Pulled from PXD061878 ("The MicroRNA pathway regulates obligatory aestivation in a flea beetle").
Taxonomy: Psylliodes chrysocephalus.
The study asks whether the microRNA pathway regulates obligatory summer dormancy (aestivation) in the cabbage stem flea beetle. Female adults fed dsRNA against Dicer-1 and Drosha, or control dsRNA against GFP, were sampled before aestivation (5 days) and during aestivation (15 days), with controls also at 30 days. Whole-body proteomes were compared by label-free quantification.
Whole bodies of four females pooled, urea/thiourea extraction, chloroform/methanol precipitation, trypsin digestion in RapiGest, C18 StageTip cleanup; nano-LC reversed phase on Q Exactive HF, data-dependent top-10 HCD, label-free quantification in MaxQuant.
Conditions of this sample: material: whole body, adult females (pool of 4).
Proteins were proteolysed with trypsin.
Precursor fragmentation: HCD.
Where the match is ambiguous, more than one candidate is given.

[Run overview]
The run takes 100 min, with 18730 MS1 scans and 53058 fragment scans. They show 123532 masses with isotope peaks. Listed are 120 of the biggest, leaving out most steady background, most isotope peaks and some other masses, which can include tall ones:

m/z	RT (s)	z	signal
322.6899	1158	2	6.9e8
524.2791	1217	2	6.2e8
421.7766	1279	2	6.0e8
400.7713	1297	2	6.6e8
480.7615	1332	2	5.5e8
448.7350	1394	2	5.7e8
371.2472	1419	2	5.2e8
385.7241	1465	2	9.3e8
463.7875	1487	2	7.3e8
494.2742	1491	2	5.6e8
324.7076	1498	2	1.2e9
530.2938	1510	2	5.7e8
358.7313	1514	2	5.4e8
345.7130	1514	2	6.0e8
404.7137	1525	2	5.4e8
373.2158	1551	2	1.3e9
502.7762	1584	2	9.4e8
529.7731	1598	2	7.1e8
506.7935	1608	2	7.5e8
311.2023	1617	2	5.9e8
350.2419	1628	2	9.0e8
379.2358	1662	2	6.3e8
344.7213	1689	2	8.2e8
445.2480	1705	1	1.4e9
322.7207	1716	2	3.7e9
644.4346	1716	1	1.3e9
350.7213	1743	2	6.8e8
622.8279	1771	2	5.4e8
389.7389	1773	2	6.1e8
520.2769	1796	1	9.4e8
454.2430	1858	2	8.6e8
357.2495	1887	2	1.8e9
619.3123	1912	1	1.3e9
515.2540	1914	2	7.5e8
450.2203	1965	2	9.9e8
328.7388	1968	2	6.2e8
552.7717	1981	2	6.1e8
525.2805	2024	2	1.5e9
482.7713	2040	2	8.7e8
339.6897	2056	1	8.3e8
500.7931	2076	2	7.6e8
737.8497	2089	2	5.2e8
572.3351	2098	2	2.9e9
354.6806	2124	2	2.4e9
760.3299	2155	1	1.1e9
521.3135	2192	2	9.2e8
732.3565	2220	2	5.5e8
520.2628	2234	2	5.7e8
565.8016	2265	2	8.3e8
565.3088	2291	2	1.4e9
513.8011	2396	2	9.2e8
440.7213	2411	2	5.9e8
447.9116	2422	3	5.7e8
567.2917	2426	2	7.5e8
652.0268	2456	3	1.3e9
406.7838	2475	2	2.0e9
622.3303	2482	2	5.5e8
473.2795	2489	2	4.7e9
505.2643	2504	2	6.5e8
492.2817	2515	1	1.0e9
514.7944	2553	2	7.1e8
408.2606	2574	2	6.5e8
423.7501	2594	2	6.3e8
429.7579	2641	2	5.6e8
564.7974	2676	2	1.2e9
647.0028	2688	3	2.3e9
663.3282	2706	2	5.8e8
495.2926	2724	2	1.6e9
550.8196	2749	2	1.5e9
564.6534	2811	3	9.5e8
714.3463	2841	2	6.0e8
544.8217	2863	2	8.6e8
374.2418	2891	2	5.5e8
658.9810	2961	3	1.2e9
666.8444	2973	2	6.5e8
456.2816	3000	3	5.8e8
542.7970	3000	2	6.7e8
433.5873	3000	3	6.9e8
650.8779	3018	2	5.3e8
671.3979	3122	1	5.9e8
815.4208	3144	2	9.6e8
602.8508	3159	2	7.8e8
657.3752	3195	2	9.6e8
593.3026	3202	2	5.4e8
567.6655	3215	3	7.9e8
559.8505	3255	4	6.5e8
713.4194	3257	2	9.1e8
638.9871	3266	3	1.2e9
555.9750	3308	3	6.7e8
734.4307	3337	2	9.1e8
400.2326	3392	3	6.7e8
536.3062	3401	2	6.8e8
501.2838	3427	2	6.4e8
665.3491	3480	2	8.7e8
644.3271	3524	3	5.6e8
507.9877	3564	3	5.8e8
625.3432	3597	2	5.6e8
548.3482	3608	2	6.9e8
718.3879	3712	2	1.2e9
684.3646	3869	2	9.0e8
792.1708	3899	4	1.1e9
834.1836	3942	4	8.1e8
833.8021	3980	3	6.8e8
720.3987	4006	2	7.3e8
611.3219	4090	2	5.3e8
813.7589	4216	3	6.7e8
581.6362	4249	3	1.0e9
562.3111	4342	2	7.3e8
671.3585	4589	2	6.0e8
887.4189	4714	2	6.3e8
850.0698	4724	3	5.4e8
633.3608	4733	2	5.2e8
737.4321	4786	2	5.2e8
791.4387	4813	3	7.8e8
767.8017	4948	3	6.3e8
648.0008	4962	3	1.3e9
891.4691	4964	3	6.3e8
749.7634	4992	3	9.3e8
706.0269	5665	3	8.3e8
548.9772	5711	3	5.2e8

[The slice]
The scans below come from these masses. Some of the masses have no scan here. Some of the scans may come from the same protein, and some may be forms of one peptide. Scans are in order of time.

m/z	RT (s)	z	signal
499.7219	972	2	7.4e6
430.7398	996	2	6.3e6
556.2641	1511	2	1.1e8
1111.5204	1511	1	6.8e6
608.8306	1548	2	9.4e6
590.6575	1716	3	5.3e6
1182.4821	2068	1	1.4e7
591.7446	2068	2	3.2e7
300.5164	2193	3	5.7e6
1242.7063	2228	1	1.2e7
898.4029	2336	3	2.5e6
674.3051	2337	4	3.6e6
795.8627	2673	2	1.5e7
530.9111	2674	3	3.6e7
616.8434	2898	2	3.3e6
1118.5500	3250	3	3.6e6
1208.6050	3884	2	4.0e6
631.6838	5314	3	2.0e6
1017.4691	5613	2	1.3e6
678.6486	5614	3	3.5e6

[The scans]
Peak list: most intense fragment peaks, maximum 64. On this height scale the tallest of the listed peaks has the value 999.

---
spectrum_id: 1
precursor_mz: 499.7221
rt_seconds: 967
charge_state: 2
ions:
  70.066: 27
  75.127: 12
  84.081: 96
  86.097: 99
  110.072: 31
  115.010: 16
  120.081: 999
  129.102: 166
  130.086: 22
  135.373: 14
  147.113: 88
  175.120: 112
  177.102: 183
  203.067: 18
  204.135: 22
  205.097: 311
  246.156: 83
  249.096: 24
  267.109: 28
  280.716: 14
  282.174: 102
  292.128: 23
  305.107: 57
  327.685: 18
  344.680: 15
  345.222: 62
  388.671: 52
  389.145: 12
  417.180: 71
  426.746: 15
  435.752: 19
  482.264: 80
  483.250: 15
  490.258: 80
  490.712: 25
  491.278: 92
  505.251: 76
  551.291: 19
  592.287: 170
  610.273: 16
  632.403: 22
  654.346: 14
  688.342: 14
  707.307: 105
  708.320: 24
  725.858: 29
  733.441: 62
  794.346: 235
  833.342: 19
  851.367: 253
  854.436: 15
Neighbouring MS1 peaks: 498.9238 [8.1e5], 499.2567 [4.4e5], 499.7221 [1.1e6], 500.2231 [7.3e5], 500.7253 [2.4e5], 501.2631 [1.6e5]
Fragment annotation:
120.081: imm F
175.120: y1
177.102: a2
203.067: int. SD
205.097: b2
246.156: y2
292.128: b3
345.222: y3
388.671: y7-H2O^2
389.145: b4-H2O
417.180: y8-H2O^2
490.712: parent-H2O^2
505.251: y4
592.287: y5
707.307: y6
794.346: y7
851.367: y8
Best hit: FGSDSC(cam)VAR
Certainty: confident
From: K Homology domain-containing protein (PSYICH_LOCUS2479, A0A9P0G957)

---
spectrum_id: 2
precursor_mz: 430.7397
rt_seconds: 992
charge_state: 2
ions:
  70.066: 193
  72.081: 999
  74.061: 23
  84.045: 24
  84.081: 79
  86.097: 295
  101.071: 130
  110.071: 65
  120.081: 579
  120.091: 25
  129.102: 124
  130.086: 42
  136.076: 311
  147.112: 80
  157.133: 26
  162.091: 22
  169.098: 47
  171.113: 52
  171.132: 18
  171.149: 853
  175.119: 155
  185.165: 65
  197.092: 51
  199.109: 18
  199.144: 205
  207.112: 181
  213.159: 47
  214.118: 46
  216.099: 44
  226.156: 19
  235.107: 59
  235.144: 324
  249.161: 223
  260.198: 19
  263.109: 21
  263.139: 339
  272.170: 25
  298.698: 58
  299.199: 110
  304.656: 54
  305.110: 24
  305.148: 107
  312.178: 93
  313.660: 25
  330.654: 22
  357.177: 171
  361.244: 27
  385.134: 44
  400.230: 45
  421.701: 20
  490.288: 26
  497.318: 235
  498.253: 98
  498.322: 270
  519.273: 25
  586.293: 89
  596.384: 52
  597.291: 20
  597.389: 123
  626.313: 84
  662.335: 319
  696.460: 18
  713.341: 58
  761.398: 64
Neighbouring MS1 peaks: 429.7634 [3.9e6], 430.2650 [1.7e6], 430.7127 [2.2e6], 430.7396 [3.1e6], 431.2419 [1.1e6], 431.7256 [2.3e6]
Fragment annotation:
72.081: imm V
74.061: imm T
84.045: imm E-H2O
84.081: imm K-NH3
86.097: imm L/I
129.102: y1-H2O
130.086: y1-NH3
147.112: y1
171.149: a2
199.144: b2
260.198: y2
361.244: y3
490.288: y4
662.335: y6
761.398: y7
Best hit: VVGDETIK
Certainty: confident
From: Complement component 1 Q subcomponent-binding protein, mitochondrial (PSYICH_LOCUS7990, A0A9P0CRZ9)

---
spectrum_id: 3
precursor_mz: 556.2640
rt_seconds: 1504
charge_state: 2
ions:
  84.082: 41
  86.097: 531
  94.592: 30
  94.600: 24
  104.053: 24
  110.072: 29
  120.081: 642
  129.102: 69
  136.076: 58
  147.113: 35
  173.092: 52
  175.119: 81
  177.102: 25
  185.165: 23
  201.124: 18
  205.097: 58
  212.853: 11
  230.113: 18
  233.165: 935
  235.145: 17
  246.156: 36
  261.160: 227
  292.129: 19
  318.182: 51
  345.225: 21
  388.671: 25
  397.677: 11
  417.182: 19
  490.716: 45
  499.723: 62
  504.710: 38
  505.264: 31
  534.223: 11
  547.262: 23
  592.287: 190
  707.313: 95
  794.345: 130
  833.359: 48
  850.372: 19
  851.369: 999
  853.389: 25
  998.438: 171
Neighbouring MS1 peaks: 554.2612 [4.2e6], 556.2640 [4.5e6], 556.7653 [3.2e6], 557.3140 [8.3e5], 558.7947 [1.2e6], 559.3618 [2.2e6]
Compared with scan 1, this peptide measures about 113.08 Da heavier. The peaks in common include scan 1's y1, y2, y3, y5, y6, y7 and y8. Shifted by that mass: scan 1's b2 to 318.182 (b3 here).
Fragment annotation:
86.097: imm L/I
120.081: imm F
175.119: y1
177.102: int. FG-CO
205.097: int. FG
233.165: a2
246.156: y2
261.160: b2
292.129: int. FGS
318.182: b3
345.225: y3
388.671: y7-H2O^2
397.677: y7^2
417.182: y8-H2O^2
490.716: y9-H2O^2
499.723: y9^2
547.262: parent-H2O^2
592.287: y5
707.313: y6
794.345: y7
833.359: y8-H2O
851.369: y8
998.438: y9
Best hit: LFGSDSC(cam)VAR
Certainty: confident
From: K Homology domain-containing protein (PSYICH_LOCUS2479, A0A9P0G957)

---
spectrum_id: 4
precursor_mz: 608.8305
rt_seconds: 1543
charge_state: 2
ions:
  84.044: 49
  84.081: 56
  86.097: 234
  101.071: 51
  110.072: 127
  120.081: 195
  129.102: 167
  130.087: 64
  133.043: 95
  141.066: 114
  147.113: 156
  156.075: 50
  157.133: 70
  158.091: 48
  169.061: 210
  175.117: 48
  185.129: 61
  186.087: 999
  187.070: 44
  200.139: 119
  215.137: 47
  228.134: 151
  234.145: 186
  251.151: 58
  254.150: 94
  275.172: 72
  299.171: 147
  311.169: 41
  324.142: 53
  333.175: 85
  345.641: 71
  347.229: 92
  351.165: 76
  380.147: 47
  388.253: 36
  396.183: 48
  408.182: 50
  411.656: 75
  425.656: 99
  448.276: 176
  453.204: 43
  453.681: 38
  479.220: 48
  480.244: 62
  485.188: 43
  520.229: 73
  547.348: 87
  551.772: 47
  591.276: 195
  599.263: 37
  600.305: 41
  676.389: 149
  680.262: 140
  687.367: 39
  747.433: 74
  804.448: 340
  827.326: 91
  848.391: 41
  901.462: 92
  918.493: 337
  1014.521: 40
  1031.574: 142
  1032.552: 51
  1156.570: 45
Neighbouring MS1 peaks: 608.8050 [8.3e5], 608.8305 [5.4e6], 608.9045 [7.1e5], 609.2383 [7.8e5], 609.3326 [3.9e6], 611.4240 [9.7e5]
Fragment annotation:
84.044: imm E-H2O
84.081: imm K-NH3
86.097: imm L/I
129.102: y1-H2O
130.087: y1-NH3
147.113: y1
158.091: a2
169.061: b2-NH3
186.087: b2
200.139: int. NL-CO
215.137: int. TL
228.134: int. NL
234.145: y2
299.171: b3
347.229: y3
396.183: b4-NH3
448.276: y4
453.204: b5-NH3
547.348: y5
676.389: y6
747.433: y7
804.448: y8
901.462: y9-NH3
918.493: y9
1031.574: y10
Best hit: ANLNGAEVTLSK
Certainty: confident
From: Complement component 1 Q subcomponent-binding protein, mitochondrial (PSYICH_LOCUS7990, A0A9P0CRZ9)

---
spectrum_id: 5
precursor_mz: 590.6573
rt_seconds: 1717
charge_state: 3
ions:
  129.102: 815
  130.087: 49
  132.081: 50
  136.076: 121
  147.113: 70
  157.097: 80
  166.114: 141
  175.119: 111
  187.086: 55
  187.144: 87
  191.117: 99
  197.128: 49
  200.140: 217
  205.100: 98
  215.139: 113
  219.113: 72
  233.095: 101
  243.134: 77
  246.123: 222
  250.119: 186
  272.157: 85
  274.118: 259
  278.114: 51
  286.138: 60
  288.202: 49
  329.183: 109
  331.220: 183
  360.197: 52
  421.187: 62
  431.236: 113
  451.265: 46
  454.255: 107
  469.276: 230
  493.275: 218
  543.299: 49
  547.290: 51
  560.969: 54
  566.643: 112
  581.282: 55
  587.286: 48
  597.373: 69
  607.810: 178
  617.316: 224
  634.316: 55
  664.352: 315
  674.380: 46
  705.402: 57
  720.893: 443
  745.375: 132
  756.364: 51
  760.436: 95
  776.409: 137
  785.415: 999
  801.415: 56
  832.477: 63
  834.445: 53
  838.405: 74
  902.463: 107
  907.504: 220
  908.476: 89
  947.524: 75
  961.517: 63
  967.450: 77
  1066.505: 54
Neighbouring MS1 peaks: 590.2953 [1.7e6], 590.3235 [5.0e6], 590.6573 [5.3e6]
Fragment annotation:
166.114: y2^2
175.119: y1
200.140: b2
329.183: b3
331.220: y2
493.275: y8^2
543.299: y4
566.643: y14^3
607.810: y10^2
664.352: y11^2
720.893: y12^2
756.364: y6-NH3
776.409: y13-H2O^2
785.415: y13^2
Best hit: AKELINDLVTEPDRR at M+1
Certainty: confident
From: K Homology domain-containing protein (PSYICH_LOCUS2479, A0A9P0G957)

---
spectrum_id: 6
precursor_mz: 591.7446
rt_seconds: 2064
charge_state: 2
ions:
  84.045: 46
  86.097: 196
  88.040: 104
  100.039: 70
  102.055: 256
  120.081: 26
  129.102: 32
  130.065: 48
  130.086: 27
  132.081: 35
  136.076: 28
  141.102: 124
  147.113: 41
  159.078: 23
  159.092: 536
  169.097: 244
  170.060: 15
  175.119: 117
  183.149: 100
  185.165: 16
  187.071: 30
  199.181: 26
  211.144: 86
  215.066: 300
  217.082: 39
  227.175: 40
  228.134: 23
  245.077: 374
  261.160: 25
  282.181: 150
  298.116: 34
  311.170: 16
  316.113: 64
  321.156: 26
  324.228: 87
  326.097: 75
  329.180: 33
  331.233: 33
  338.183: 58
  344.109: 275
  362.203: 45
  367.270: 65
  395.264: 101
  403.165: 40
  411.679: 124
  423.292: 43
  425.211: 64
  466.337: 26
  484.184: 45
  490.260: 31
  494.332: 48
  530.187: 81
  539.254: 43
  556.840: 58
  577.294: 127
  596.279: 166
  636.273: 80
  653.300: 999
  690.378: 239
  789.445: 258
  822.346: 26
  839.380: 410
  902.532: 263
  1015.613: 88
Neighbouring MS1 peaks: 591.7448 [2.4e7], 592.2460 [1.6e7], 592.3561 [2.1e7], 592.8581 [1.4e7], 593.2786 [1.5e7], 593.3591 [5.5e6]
Fragment annotation:
84.045: imm E-H2O
88.040: imm D
100.039: b1
102.055: imm E
136.076: imm Y
159.092: imm W
175.119: y1
187.071: a2
215.066: b2
217.082: int. DE-CO
245.077: int. DE
316.113: a3
321.156: y2-NH3
326.097: b3-H2O
338.183: y2
344.109: b3
411.679: y7-NH3^2
425.211: y3
530.187: b4
539.254: y4
596.279: y5
636.273: y6-NH3
653.300: y6
822.346: y7-NH3
839.380: y7
Best hit: (ac)-GDEWGGNSYR
Certainty: confident
From: K Homology domain-containing protein (PSYICH_LOCUS2479, A0A9P0G957)

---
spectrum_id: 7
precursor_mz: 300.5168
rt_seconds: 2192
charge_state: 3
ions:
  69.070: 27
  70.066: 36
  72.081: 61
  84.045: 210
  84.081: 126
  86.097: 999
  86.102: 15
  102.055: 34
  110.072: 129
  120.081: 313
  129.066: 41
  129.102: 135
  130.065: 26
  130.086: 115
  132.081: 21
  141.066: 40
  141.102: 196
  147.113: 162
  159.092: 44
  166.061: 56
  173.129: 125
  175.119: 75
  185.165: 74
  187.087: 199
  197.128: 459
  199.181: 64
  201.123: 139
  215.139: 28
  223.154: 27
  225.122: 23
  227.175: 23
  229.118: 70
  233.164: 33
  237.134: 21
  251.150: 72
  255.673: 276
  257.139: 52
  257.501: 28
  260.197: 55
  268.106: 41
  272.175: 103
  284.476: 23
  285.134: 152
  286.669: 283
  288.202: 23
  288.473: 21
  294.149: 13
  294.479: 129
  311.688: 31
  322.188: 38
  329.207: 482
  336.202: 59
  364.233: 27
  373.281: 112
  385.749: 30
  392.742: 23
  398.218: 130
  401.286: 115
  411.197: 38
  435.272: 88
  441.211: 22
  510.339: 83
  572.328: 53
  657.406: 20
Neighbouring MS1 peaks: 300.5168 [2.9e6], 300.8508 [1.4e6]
Fragment annotation:
84.045: imm E-H2O
84.081: imm K-NH3
86.097: imm L/I
102.055: a1
110.072: imm H
120.081: imm F
129.102: y1-H2O
130.086: y1-NH3
147.113: y1
199.181: int. LL-CO
215.139: a2
223.154: int. HL-CO
225.122: b2-H2O
227.175: int. LL
251.150: int. HL
255.673: y4^2
257.139: int. FH-CO
257.501: y6^3
260.197: y2
285.134: int. FH
329.207: y5^2
364.233: int. HLL
373.281: y3
385.749: y6^2
398.218: int. LFH
510.339: y4
657.406: y5
Best hit: ELFHLLK
Certainty: confident
From: Dehydrogenase/reductase SDR family member 4 (PSYICH_LOCUS14342, A0A9P0DCX6)

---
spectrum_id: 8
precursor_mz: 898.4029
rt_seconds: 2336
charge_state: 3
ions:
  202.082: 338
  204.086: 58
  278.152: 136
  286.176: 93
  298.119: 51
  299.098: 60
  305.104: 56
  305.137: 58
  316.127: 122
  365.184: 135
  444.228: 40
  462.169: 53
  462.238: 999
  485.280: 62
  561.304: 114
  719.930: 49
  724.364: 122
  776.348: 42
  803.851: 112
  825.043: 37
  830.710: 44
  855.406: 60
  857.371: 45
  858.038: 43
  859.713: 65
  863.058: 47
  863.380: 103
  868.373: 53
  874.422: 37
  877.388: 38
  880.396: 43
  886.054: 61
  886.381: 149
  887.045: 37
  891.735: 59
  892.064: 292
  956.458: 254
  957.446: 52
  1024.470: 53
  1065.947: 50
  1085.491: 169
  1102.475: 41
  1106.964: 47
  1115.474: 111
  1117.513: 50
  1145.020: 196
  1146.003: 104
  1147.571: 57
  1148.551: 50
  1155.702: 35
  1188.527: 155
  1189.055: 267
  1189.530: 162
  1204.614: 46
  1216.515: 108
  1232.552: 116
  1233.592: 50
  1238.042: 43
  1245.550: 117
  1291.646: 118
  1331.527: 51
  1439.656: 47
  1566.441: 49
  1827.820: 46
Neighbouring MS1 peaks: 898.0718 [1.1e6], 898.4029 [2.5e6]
Fragment annotation:
202.082: b2
278.152: y2
298.119: b3-H2O
299.098: b3-NH3
316.127: b3
365.184: y3
444.228: y4-H2O
462.238: y4
561.304: y5
724.364: y6
803.851: b14^2
830.710: y21^3
855.406: y7
859.713: y22^3
868.373: b15^2
891.735: parent-H2O^3
892.064: parent-NH3^3
956.458: y8
1065.947: b18^2
1085.491: y9
1106.964: b19-NH3^2
1115.474: b19^2
1145.020: y19^2
1188.527: y20^2
1216.515: b11
1232.552: y10
1245.550: y21^2
1331.527: b12
Best hit: NSNSGGQNWRDDKFETMYVPSMK at M+2
Certainty: confident
From: K Homology domain-containing protein (PSYICH_LOCUS2479, A0A9P0G957)

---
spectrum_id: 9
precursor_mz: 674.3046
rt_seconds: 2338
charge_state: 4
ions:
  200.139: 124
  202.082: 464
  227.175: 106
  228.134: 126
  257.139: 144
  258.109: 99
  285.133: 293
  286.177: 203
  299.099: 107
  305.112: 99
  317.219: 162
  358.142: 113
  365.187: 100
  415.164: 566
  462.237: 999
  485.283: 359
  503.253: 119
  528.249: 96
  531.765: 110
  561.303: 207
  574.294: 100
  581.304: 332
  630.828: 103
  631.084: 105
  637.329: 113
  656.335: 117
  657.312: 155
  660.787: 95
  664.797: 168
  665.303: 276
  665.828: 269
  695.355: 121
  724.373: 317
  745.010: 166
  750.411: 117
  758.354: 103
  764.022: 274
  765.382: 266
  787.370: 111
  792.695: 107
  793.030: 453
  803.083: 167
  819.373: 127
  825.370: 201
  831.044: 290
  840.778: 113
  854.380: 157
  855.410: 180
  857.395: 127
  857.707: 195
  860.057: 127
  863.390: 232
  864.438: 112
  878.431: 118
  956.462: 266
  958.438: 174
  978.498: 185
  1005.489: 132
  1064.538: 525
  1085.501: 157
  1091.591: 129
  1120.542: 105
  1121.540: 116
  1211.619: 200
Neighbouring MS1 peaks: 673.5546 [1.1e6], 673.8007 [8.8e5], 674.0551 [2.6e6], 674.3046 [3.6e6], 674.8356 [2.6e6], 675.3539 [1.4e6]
Fragment annotation:
202.082: b2
299.099: b3-NH3
365.187: y3
462.237: y4
561.303: y5
724.373: y6
792.695: y20^3
793.030: y20^3 isotope
855.410: y7
956.462: y8
958.438: y15-NH3^2
1085.501: y9
Best hit: NSNSGGQNWRDDKFETMYVPSMK at M+3
Certainty: likely
Alternative assignments: NSN(deam)SGGQNWRDDKFETMYVPSMK at M+2 - unlikely
Either deamidation, or the instrument picked a heavier isotope.
From: K Homology domain-containing protein (PSYICH_LOCUS2479, A0A9P0G957), if the peptide is right

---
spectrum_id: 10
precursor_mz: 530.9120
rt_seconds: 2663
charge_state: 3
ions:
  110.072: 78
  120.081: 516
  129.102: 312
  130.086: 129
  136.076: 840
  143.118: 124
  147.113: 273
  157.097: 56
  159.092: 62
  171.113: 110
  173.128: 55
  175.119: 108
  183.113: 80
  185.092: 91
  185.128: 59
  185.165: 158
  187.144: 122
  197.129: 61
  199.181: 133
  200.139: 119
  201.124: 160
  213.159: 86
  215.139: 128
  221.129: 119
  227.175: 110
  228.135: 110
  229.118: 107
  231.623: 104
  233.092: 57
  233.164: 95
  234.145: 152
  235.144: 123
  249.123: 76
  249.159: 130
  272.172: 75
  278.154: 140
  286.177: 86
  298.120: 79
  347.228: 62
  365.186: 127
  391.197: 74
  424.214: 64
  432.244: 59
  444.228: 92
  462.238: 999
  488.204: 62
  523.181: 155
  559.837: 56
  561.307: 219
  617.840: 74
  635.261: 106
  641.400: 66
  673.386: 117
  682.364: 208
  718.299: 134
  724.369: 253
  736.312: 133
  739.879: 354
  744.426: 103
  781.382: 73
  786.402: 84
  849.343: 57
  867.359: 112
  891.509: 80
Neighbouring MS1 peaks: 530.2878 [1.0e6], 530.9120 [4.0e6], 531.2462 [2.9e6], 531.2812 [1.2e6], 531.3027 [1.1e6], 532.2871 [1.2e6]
Fragment annotation:
120.081: imm F
129.102: y1-H2O
130.086: y1-NH3
136.076: imm Y
147.113: y1
157.097: int. PS-CO
185.092: int. PS
197.129: int. VP
231.623: y4^2
278.154: y2
365.186: y3
391.197: int. DKF
444.228: y4-H2O
462.238: y4
561.307: y5
635.261: b5
718.299: b6-H2O
724.369: y6
736.312: b6
849.343: b7-H2O
867.359: b7
Best hit: DDKFETMYVPSMK
Certainty: confident
From: K Homology domain-containing protein (PSYICH_LOCUS2479, A0A9P0G957)

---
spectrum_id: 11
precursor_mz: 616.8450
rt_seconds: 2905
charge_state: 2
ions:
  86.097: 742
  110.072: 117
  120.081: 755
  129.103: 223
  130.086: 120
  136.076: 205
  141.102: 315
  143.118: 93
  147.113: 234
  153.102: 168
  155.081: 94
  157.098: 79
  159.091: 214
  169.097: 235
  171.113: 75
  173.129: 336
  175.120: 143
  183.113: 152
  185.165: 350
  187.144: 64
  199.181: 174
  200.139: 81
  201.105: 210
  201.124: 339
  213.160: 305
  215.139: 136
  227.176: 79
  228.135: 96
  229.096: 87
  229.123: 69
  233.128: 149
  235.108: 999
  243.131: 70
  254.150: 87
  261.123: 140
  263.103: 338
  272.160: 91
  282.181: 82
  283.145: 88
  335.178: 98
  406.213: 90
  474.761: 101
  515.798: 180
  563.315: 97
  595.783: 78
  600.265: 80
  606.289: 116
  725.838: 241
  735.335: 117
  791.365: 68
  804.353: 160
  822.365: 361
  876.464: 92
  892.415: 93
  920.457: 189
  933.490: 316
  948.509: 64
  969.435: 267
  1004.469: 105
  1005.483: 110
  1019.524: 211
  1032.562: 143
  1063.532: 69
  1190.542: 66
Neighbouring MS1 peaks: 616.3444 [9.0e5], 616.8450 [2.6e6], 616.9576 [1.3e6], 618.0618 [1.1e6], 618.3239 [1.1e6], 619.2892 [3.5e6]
Fragment annotation:
86.097: imm L/I
159.091: imm W
175.120: y1
185.165: a2
213.160: b2
563.315: y5
920.457: y8
1019.524: y9
Best hit: LVVGNWSLTSR at M+1
Certainty: likely
From: E3 ubiquitin-protein ligase (PSYICH_LOCUS14723, A0A9P0DCE8), if the peptide is right

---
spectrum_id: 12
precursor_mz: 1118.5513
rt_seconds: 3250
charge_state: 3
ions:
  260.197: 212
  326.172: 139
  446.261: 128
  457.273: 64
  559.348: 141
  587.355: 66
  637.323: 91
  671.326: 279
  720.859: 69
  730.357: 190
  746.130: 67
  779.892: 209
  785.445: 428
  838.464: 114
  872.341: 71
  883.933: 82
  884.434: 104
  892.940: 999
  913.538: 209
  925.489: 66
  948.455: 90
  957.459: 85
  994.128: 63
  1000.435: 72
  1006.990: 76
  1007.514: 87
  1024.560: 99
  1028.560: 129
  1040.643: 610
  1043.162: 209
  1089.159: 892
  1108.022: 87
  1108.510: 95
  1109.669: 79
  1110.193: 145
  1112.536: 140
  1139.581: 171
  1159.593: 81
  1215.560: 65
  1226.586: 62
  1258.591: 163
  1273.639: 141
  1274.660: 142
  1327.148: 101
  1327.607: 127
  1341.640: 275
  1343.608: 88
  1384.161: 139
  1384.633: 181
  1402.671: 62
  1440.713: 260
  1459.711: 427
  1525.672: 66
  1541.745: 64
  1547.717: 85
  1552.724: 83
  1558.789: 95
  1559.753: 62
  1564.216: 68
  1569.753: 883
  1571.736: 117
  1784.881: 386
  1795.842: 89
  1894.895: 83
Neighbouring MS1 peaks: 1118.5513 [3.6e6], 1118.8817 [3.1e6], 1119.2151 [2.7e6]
Fragment annotation:
260.197: y2
326.172: int. VEP
446.261: y4
457.273: y8^2
559.348: y5
587.355: b5
637.323: y11^2
671.326: b12^2
720.859: b13^2
730.357: y13^2
779.892: y14^2
785.445: y7
838.464: b7
883.933: y16-H2O^2
884.434: y16-NH3^2
892.940: y16^2
913.538: y8
925.489: b8
948.455: y17-H2O^2
957.459: y17^2
994.128: y27^3
1006.990: y18^2
1024.560: b9
1028.560: y9
1043.162: y28^3
1108.022: y20^2
1112.536: parent-H2O^3
1139.581: b10
1159.593: y10
1258.591: y23^2
1273.639: y11
1341.640: b12
1384.161: y25^2
1402.671: y12
1440.713: b13
1459.711: y13
1541.745: y14-NH3
1547.717: b28^2
1552.724: b14-NH3
1558.789: y14
1564.216: y28^2
1569.753: b14
1784.881: y16
1795.842: b16
1894.895: b17
Best hit: IIFNVNHSVDSDVEPEVGENMDKPELGELK
Certainty: probable
From: Complement component 1 Q subcomponent-binding protein, mitochondrial (PSYICH_LOCUS7990, A0A9P0CRZ9)

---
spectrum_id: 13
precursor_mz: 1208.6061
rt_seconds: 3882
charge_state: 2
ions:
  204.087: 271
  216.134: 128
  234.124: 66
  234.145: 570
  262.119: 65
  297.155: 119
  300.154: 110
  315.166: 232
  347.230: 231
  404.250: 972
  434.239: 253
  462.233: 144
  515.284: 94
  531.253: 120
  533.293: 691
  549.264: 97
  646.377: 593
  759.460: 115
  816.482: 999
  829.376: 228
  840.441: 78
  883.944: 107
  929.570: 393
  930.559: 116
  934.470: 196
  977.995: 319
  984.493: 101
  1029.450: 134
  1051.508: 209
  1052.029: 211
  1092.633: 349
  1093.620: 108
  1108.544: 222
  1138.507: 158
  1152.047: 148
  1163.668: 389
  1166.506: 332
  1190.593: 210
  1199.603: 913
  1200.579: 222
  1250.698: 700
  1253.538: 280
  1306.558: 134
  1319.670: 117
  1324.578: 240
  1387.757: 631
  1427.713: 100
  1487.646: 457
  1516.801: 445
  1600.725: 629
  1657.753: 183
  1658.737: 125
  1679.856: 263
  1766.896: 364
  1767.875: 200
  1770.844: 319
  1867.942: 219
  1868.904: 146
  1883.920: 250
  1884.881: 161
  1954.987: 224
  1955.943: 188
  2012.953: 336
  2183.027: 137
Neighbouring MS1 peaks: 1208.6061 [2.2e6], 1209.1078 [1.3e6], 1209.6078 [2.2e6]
Fragment annotation:
216.134: y2-H2O
234.124: int. NF-CO
234.145: y2
262.119: int. NF
297.155: b3-H2O
300.154: int. LEG
315.166: b3
347.230: y3
404.250: y4
434.239: a4
462.233: b4
515.284: y5-H2O
531.253: b5-H2O
533.293: y5
549.264: b5
646.377: y6
759.460: y7
816.482: y8
829.376: b15^2
840.441: y15^2
883.944: y16^2
929.570: y9
934.470: y17^2
977.995: y18^2
1029.450: b9
1051.508: y19^2
1092.633: y10
1108.544: y20^2
1152.047: y21^2
1163.668: y11
1166.506: b10
1199.603: parent-H2O^2
1250.698: y12
1253.538: b11
1306.558: b12-H2O
1324.578: b12
1387.757: y13
1487.646: b13
1516.801: y14
1600.725: b14
1657.753: b15
1679.856: y15
1766.896: y16
1770.844: b16
1867.942: y17
1883.920: b17
1954.987: y18
2012.953: b18
2183.027: b20
Best hit: LSNFSTSYEHSAYIGLLEGLSK
Certainty: confident
From: Complement component 1 Q subcomponent-binding protein, mitochondrial (PSYICH_LOCUS7990, A0A9P0CRZ9)

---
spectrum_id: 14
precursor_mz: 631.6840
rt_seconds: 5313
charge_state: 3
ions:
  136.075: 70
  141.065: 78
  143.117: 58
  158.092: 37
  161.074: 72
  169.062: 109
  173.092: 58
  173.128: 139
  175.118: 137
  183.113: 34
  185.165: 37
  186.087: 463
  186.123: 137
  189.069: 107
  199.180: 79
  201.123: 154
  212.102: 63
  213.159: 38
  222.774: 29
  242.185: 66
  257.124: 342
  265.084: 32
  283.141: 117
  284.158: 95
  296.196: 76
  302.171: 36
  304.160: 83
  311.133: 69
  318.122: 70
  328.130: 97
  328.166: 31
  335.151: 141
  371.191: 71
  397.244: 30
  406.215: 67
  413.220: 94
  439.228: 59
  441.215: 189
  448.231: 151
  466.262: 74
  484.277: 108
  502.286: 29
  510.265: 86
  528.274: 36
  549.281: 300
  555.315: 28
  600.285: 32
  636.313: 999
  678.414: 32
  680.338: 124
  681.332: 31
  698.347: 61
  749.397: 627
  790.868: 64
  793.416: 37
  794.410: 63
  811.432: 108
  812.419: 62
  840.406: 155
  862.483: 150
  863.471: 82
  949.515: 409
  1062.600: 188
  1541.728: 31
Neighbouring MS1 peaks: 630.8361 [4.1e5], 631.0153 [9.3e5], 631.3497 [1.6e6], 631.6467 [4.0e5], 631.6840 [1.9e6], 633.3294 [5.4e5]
Fragment annotation:
158.092: a2
169.062: b2-NH3
173.128: int. SI-CO
175.118: y1
183.113: int. SI-H2O
186.087: b2
201.123: int. SI
257.124: b3
284.158: int. IST-H2O
302.171: int. IST
311.133: b4-NH3
318.122: y2-NH3
328.166: b4
335.151: y2
448.231: y3
466.262: y8-H2O^2
510.265: b6-H2O
528.274: b6
549.281: y4
636.313: y5
698.347: b8-H2O
749.397: y6
811.432: b9-H2O
812.419: b9-NH3
862.483: y7
949.515: y8
1062.600: y9
Best hit: ANAASISTIISLLSTLC(cam)R at M+2
Certainty: confident
From: E3 ubiquitin-protein ligase (PSYICH_LOCUS14723, A0A9P0DCE8)

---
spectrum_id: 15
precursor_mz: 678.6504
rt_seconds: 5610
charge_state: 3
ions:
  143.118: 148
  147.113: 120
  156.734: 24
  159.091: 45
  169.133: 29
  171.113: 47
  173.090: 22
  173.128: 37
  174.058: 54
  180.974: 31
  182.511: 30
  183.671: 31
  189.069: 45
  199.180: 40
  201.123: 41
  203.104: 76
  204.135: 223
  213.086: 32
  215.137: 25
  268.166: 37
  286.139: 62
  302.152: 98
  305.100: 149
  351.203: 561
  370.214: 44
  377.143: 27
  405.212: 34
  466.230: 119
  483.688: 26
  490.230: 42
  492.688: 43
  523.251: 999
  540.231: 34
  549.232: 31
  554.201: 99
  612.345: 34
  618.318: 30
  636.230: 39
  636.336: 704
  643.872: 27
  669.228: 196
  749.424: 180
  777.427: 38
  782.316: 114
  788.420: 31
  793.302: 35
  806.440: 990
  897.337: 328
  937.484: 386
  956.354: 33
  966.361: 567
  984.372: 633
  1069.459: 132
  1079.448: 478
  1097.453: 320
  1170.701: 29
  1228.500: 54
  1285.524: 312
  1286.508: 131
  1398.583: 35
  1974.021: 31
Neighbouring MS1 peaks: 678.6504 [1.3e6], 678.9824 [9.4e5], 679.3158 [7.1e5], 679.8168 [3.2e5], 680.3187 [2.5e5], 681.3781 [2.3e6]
Fragment annotation:
143.118: int. GL-CO
147.113: y1
171.113: int. GL
173.128: int. SL-CO
174.058: b1
189.069: int. MG
201.123: int. SL
204.135: y2
286.139: int. LGD
302.152: int. LMG
351.203: y3
377.143: int. GDFG
466.230: y4
483.688: b9-H2O^2
492.688: b9^2
523.251: y5
540.231: b10-H2O^2
549.232: b10^2
554.201: b5
618.318: y6-H2O
636.336: y6
669.228: b6
749.424: y7
782.316: b7
788.420: y8-H2O
806.440: y8
897.337: b8
937.484: y9
966.361: b9-H2O
984.372: b9
1069.459: a10
1079.448: b10-H2O
1097.453: b10
1228.500: b11
1285.524: b12
1398.583: b13
Best hit: (ac)-MDGAHDLDSLMGLLGDFGK
Certainty: confident
From: Major facilitator superfamily (MFS) profile domain-containing protein (PSYICH_LOCUS14205, A0A9P0D9E9)

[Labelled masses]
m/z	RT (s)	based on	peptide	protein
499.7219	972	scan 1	FGSDSC(cam)VAR	K Homology domain-containing protein (A0A9P0G957)
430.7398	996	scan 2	VVGDETIK	Complement component 1 Q subcomponent-binding protein, mitochondrial (A0A9P0CRZ9)
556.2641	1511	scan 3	LFGSDSC(cam)VAR	K Homology domain-containing protein (A0A9P0G957)
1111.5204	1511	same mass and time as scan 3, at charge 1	LFGSDSC(cam)VAR	K Homology domain-containing protein (A0A9P0G957)
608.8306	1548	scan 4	ANLNGAEVTLSK	Complement component 1 Q subcomponent-binding protein, mitochondrial (A0A9P0CRZ9)
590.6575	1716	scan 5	AKELINDLVTEPDRR at M+1	K Homology domain-containing protein (A0A9P0G957)
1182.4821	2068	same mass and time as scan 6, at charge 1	(ac)-GDEWGGNSYR	K Homology domain-containing protein (A0A9P0G957)
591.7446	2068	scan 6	(ac)-GDEWGGNSYR	K Homology domain-containing protein (A0A9P0G957)
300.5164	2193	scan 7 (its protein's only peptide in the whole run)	ELFHLLK	Dehydrogenase/reductase SDR family member 4 (A0A9P0DCX6) (rests on one peptide)
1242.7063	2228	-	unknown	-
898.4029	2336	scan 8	NSNSGGQNWRDDKFETMYVPSMK at M+2	K Homology domain-containing protein (A0A9P0G957)
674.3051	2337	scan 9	NSNSGGQNWRDDKFETMYVPSMK at M+3 (uncertain)	K Homology domain-containing protein (A0A9P0G957), if the peptide is right
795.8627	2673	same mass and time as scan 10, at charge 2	DDKFETMYVPSMK	K Homology domain-containing protein (A0A9P0G957)
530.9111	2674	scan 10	DDKFETMYVPSMK	K Homology domain-containing protein (A0A9P0G957)
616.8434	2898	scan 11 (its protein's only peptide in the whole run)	LVVGNWSLTSR at M+1 (uncertain)	E3 ubiquitin-protein ligase (A0A9P0DCE8), if the peptide is right (rests on one peptide)
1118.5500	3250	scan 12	IIFNVNHSVDSDVEPEVGENMDKPELGELK	Complement component 1 Q subcomponent-binding protein, mitochondrial (A0A9P0CRZ9)
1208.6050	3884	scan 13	LSNFSTSYEHSAYIGLLEGLSK	Complement component 1 Q subcomponent-binding protein, mitochondrial (A0A9P0CRZ9)
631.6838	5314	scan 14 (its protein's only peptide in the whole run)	ANAASISTIISLLSTLC(cam)R at M+2	E3 ubiquitin-protein ligase (A0A9P0DCE8) (rests on one peptide)
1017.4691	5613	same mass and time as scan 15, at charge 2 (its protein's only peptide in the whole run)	(ac)-MDGAHDLDSLMGLLGDFGK	Major facilitator superfamily (MFS) profile domain-containing protein (A0A9P0D9E9) (rests on one peptide)
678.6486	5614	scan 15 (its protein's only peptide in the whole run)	(ac)-MDGAHDLDSLMGLLGDFGK	Major facilitator superfamily (MFS) profile domain-containing protein (A0A9P0D9E9) (rests on one peptide)

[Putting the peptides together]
- Scans 1, 3, 5, 6, 8 and 10: 6 peptides of K Homology domain-containing protein (PSYICH_LOCUS2479, A0A9P0G957). These scans cover residues 2-11, 52-74 and 112-136 of its 137 residues. Scan 9 may belong here too.
- Scans 2, 4, 12 and 13: 4 peptides of Complement component 1 Q subcomponent-binding protein, mitochondrial (PSYICH_LOCUS7990, A0A9P0CRZ9). These scans cover residues 106-155 and 240-261 of its 266 residues.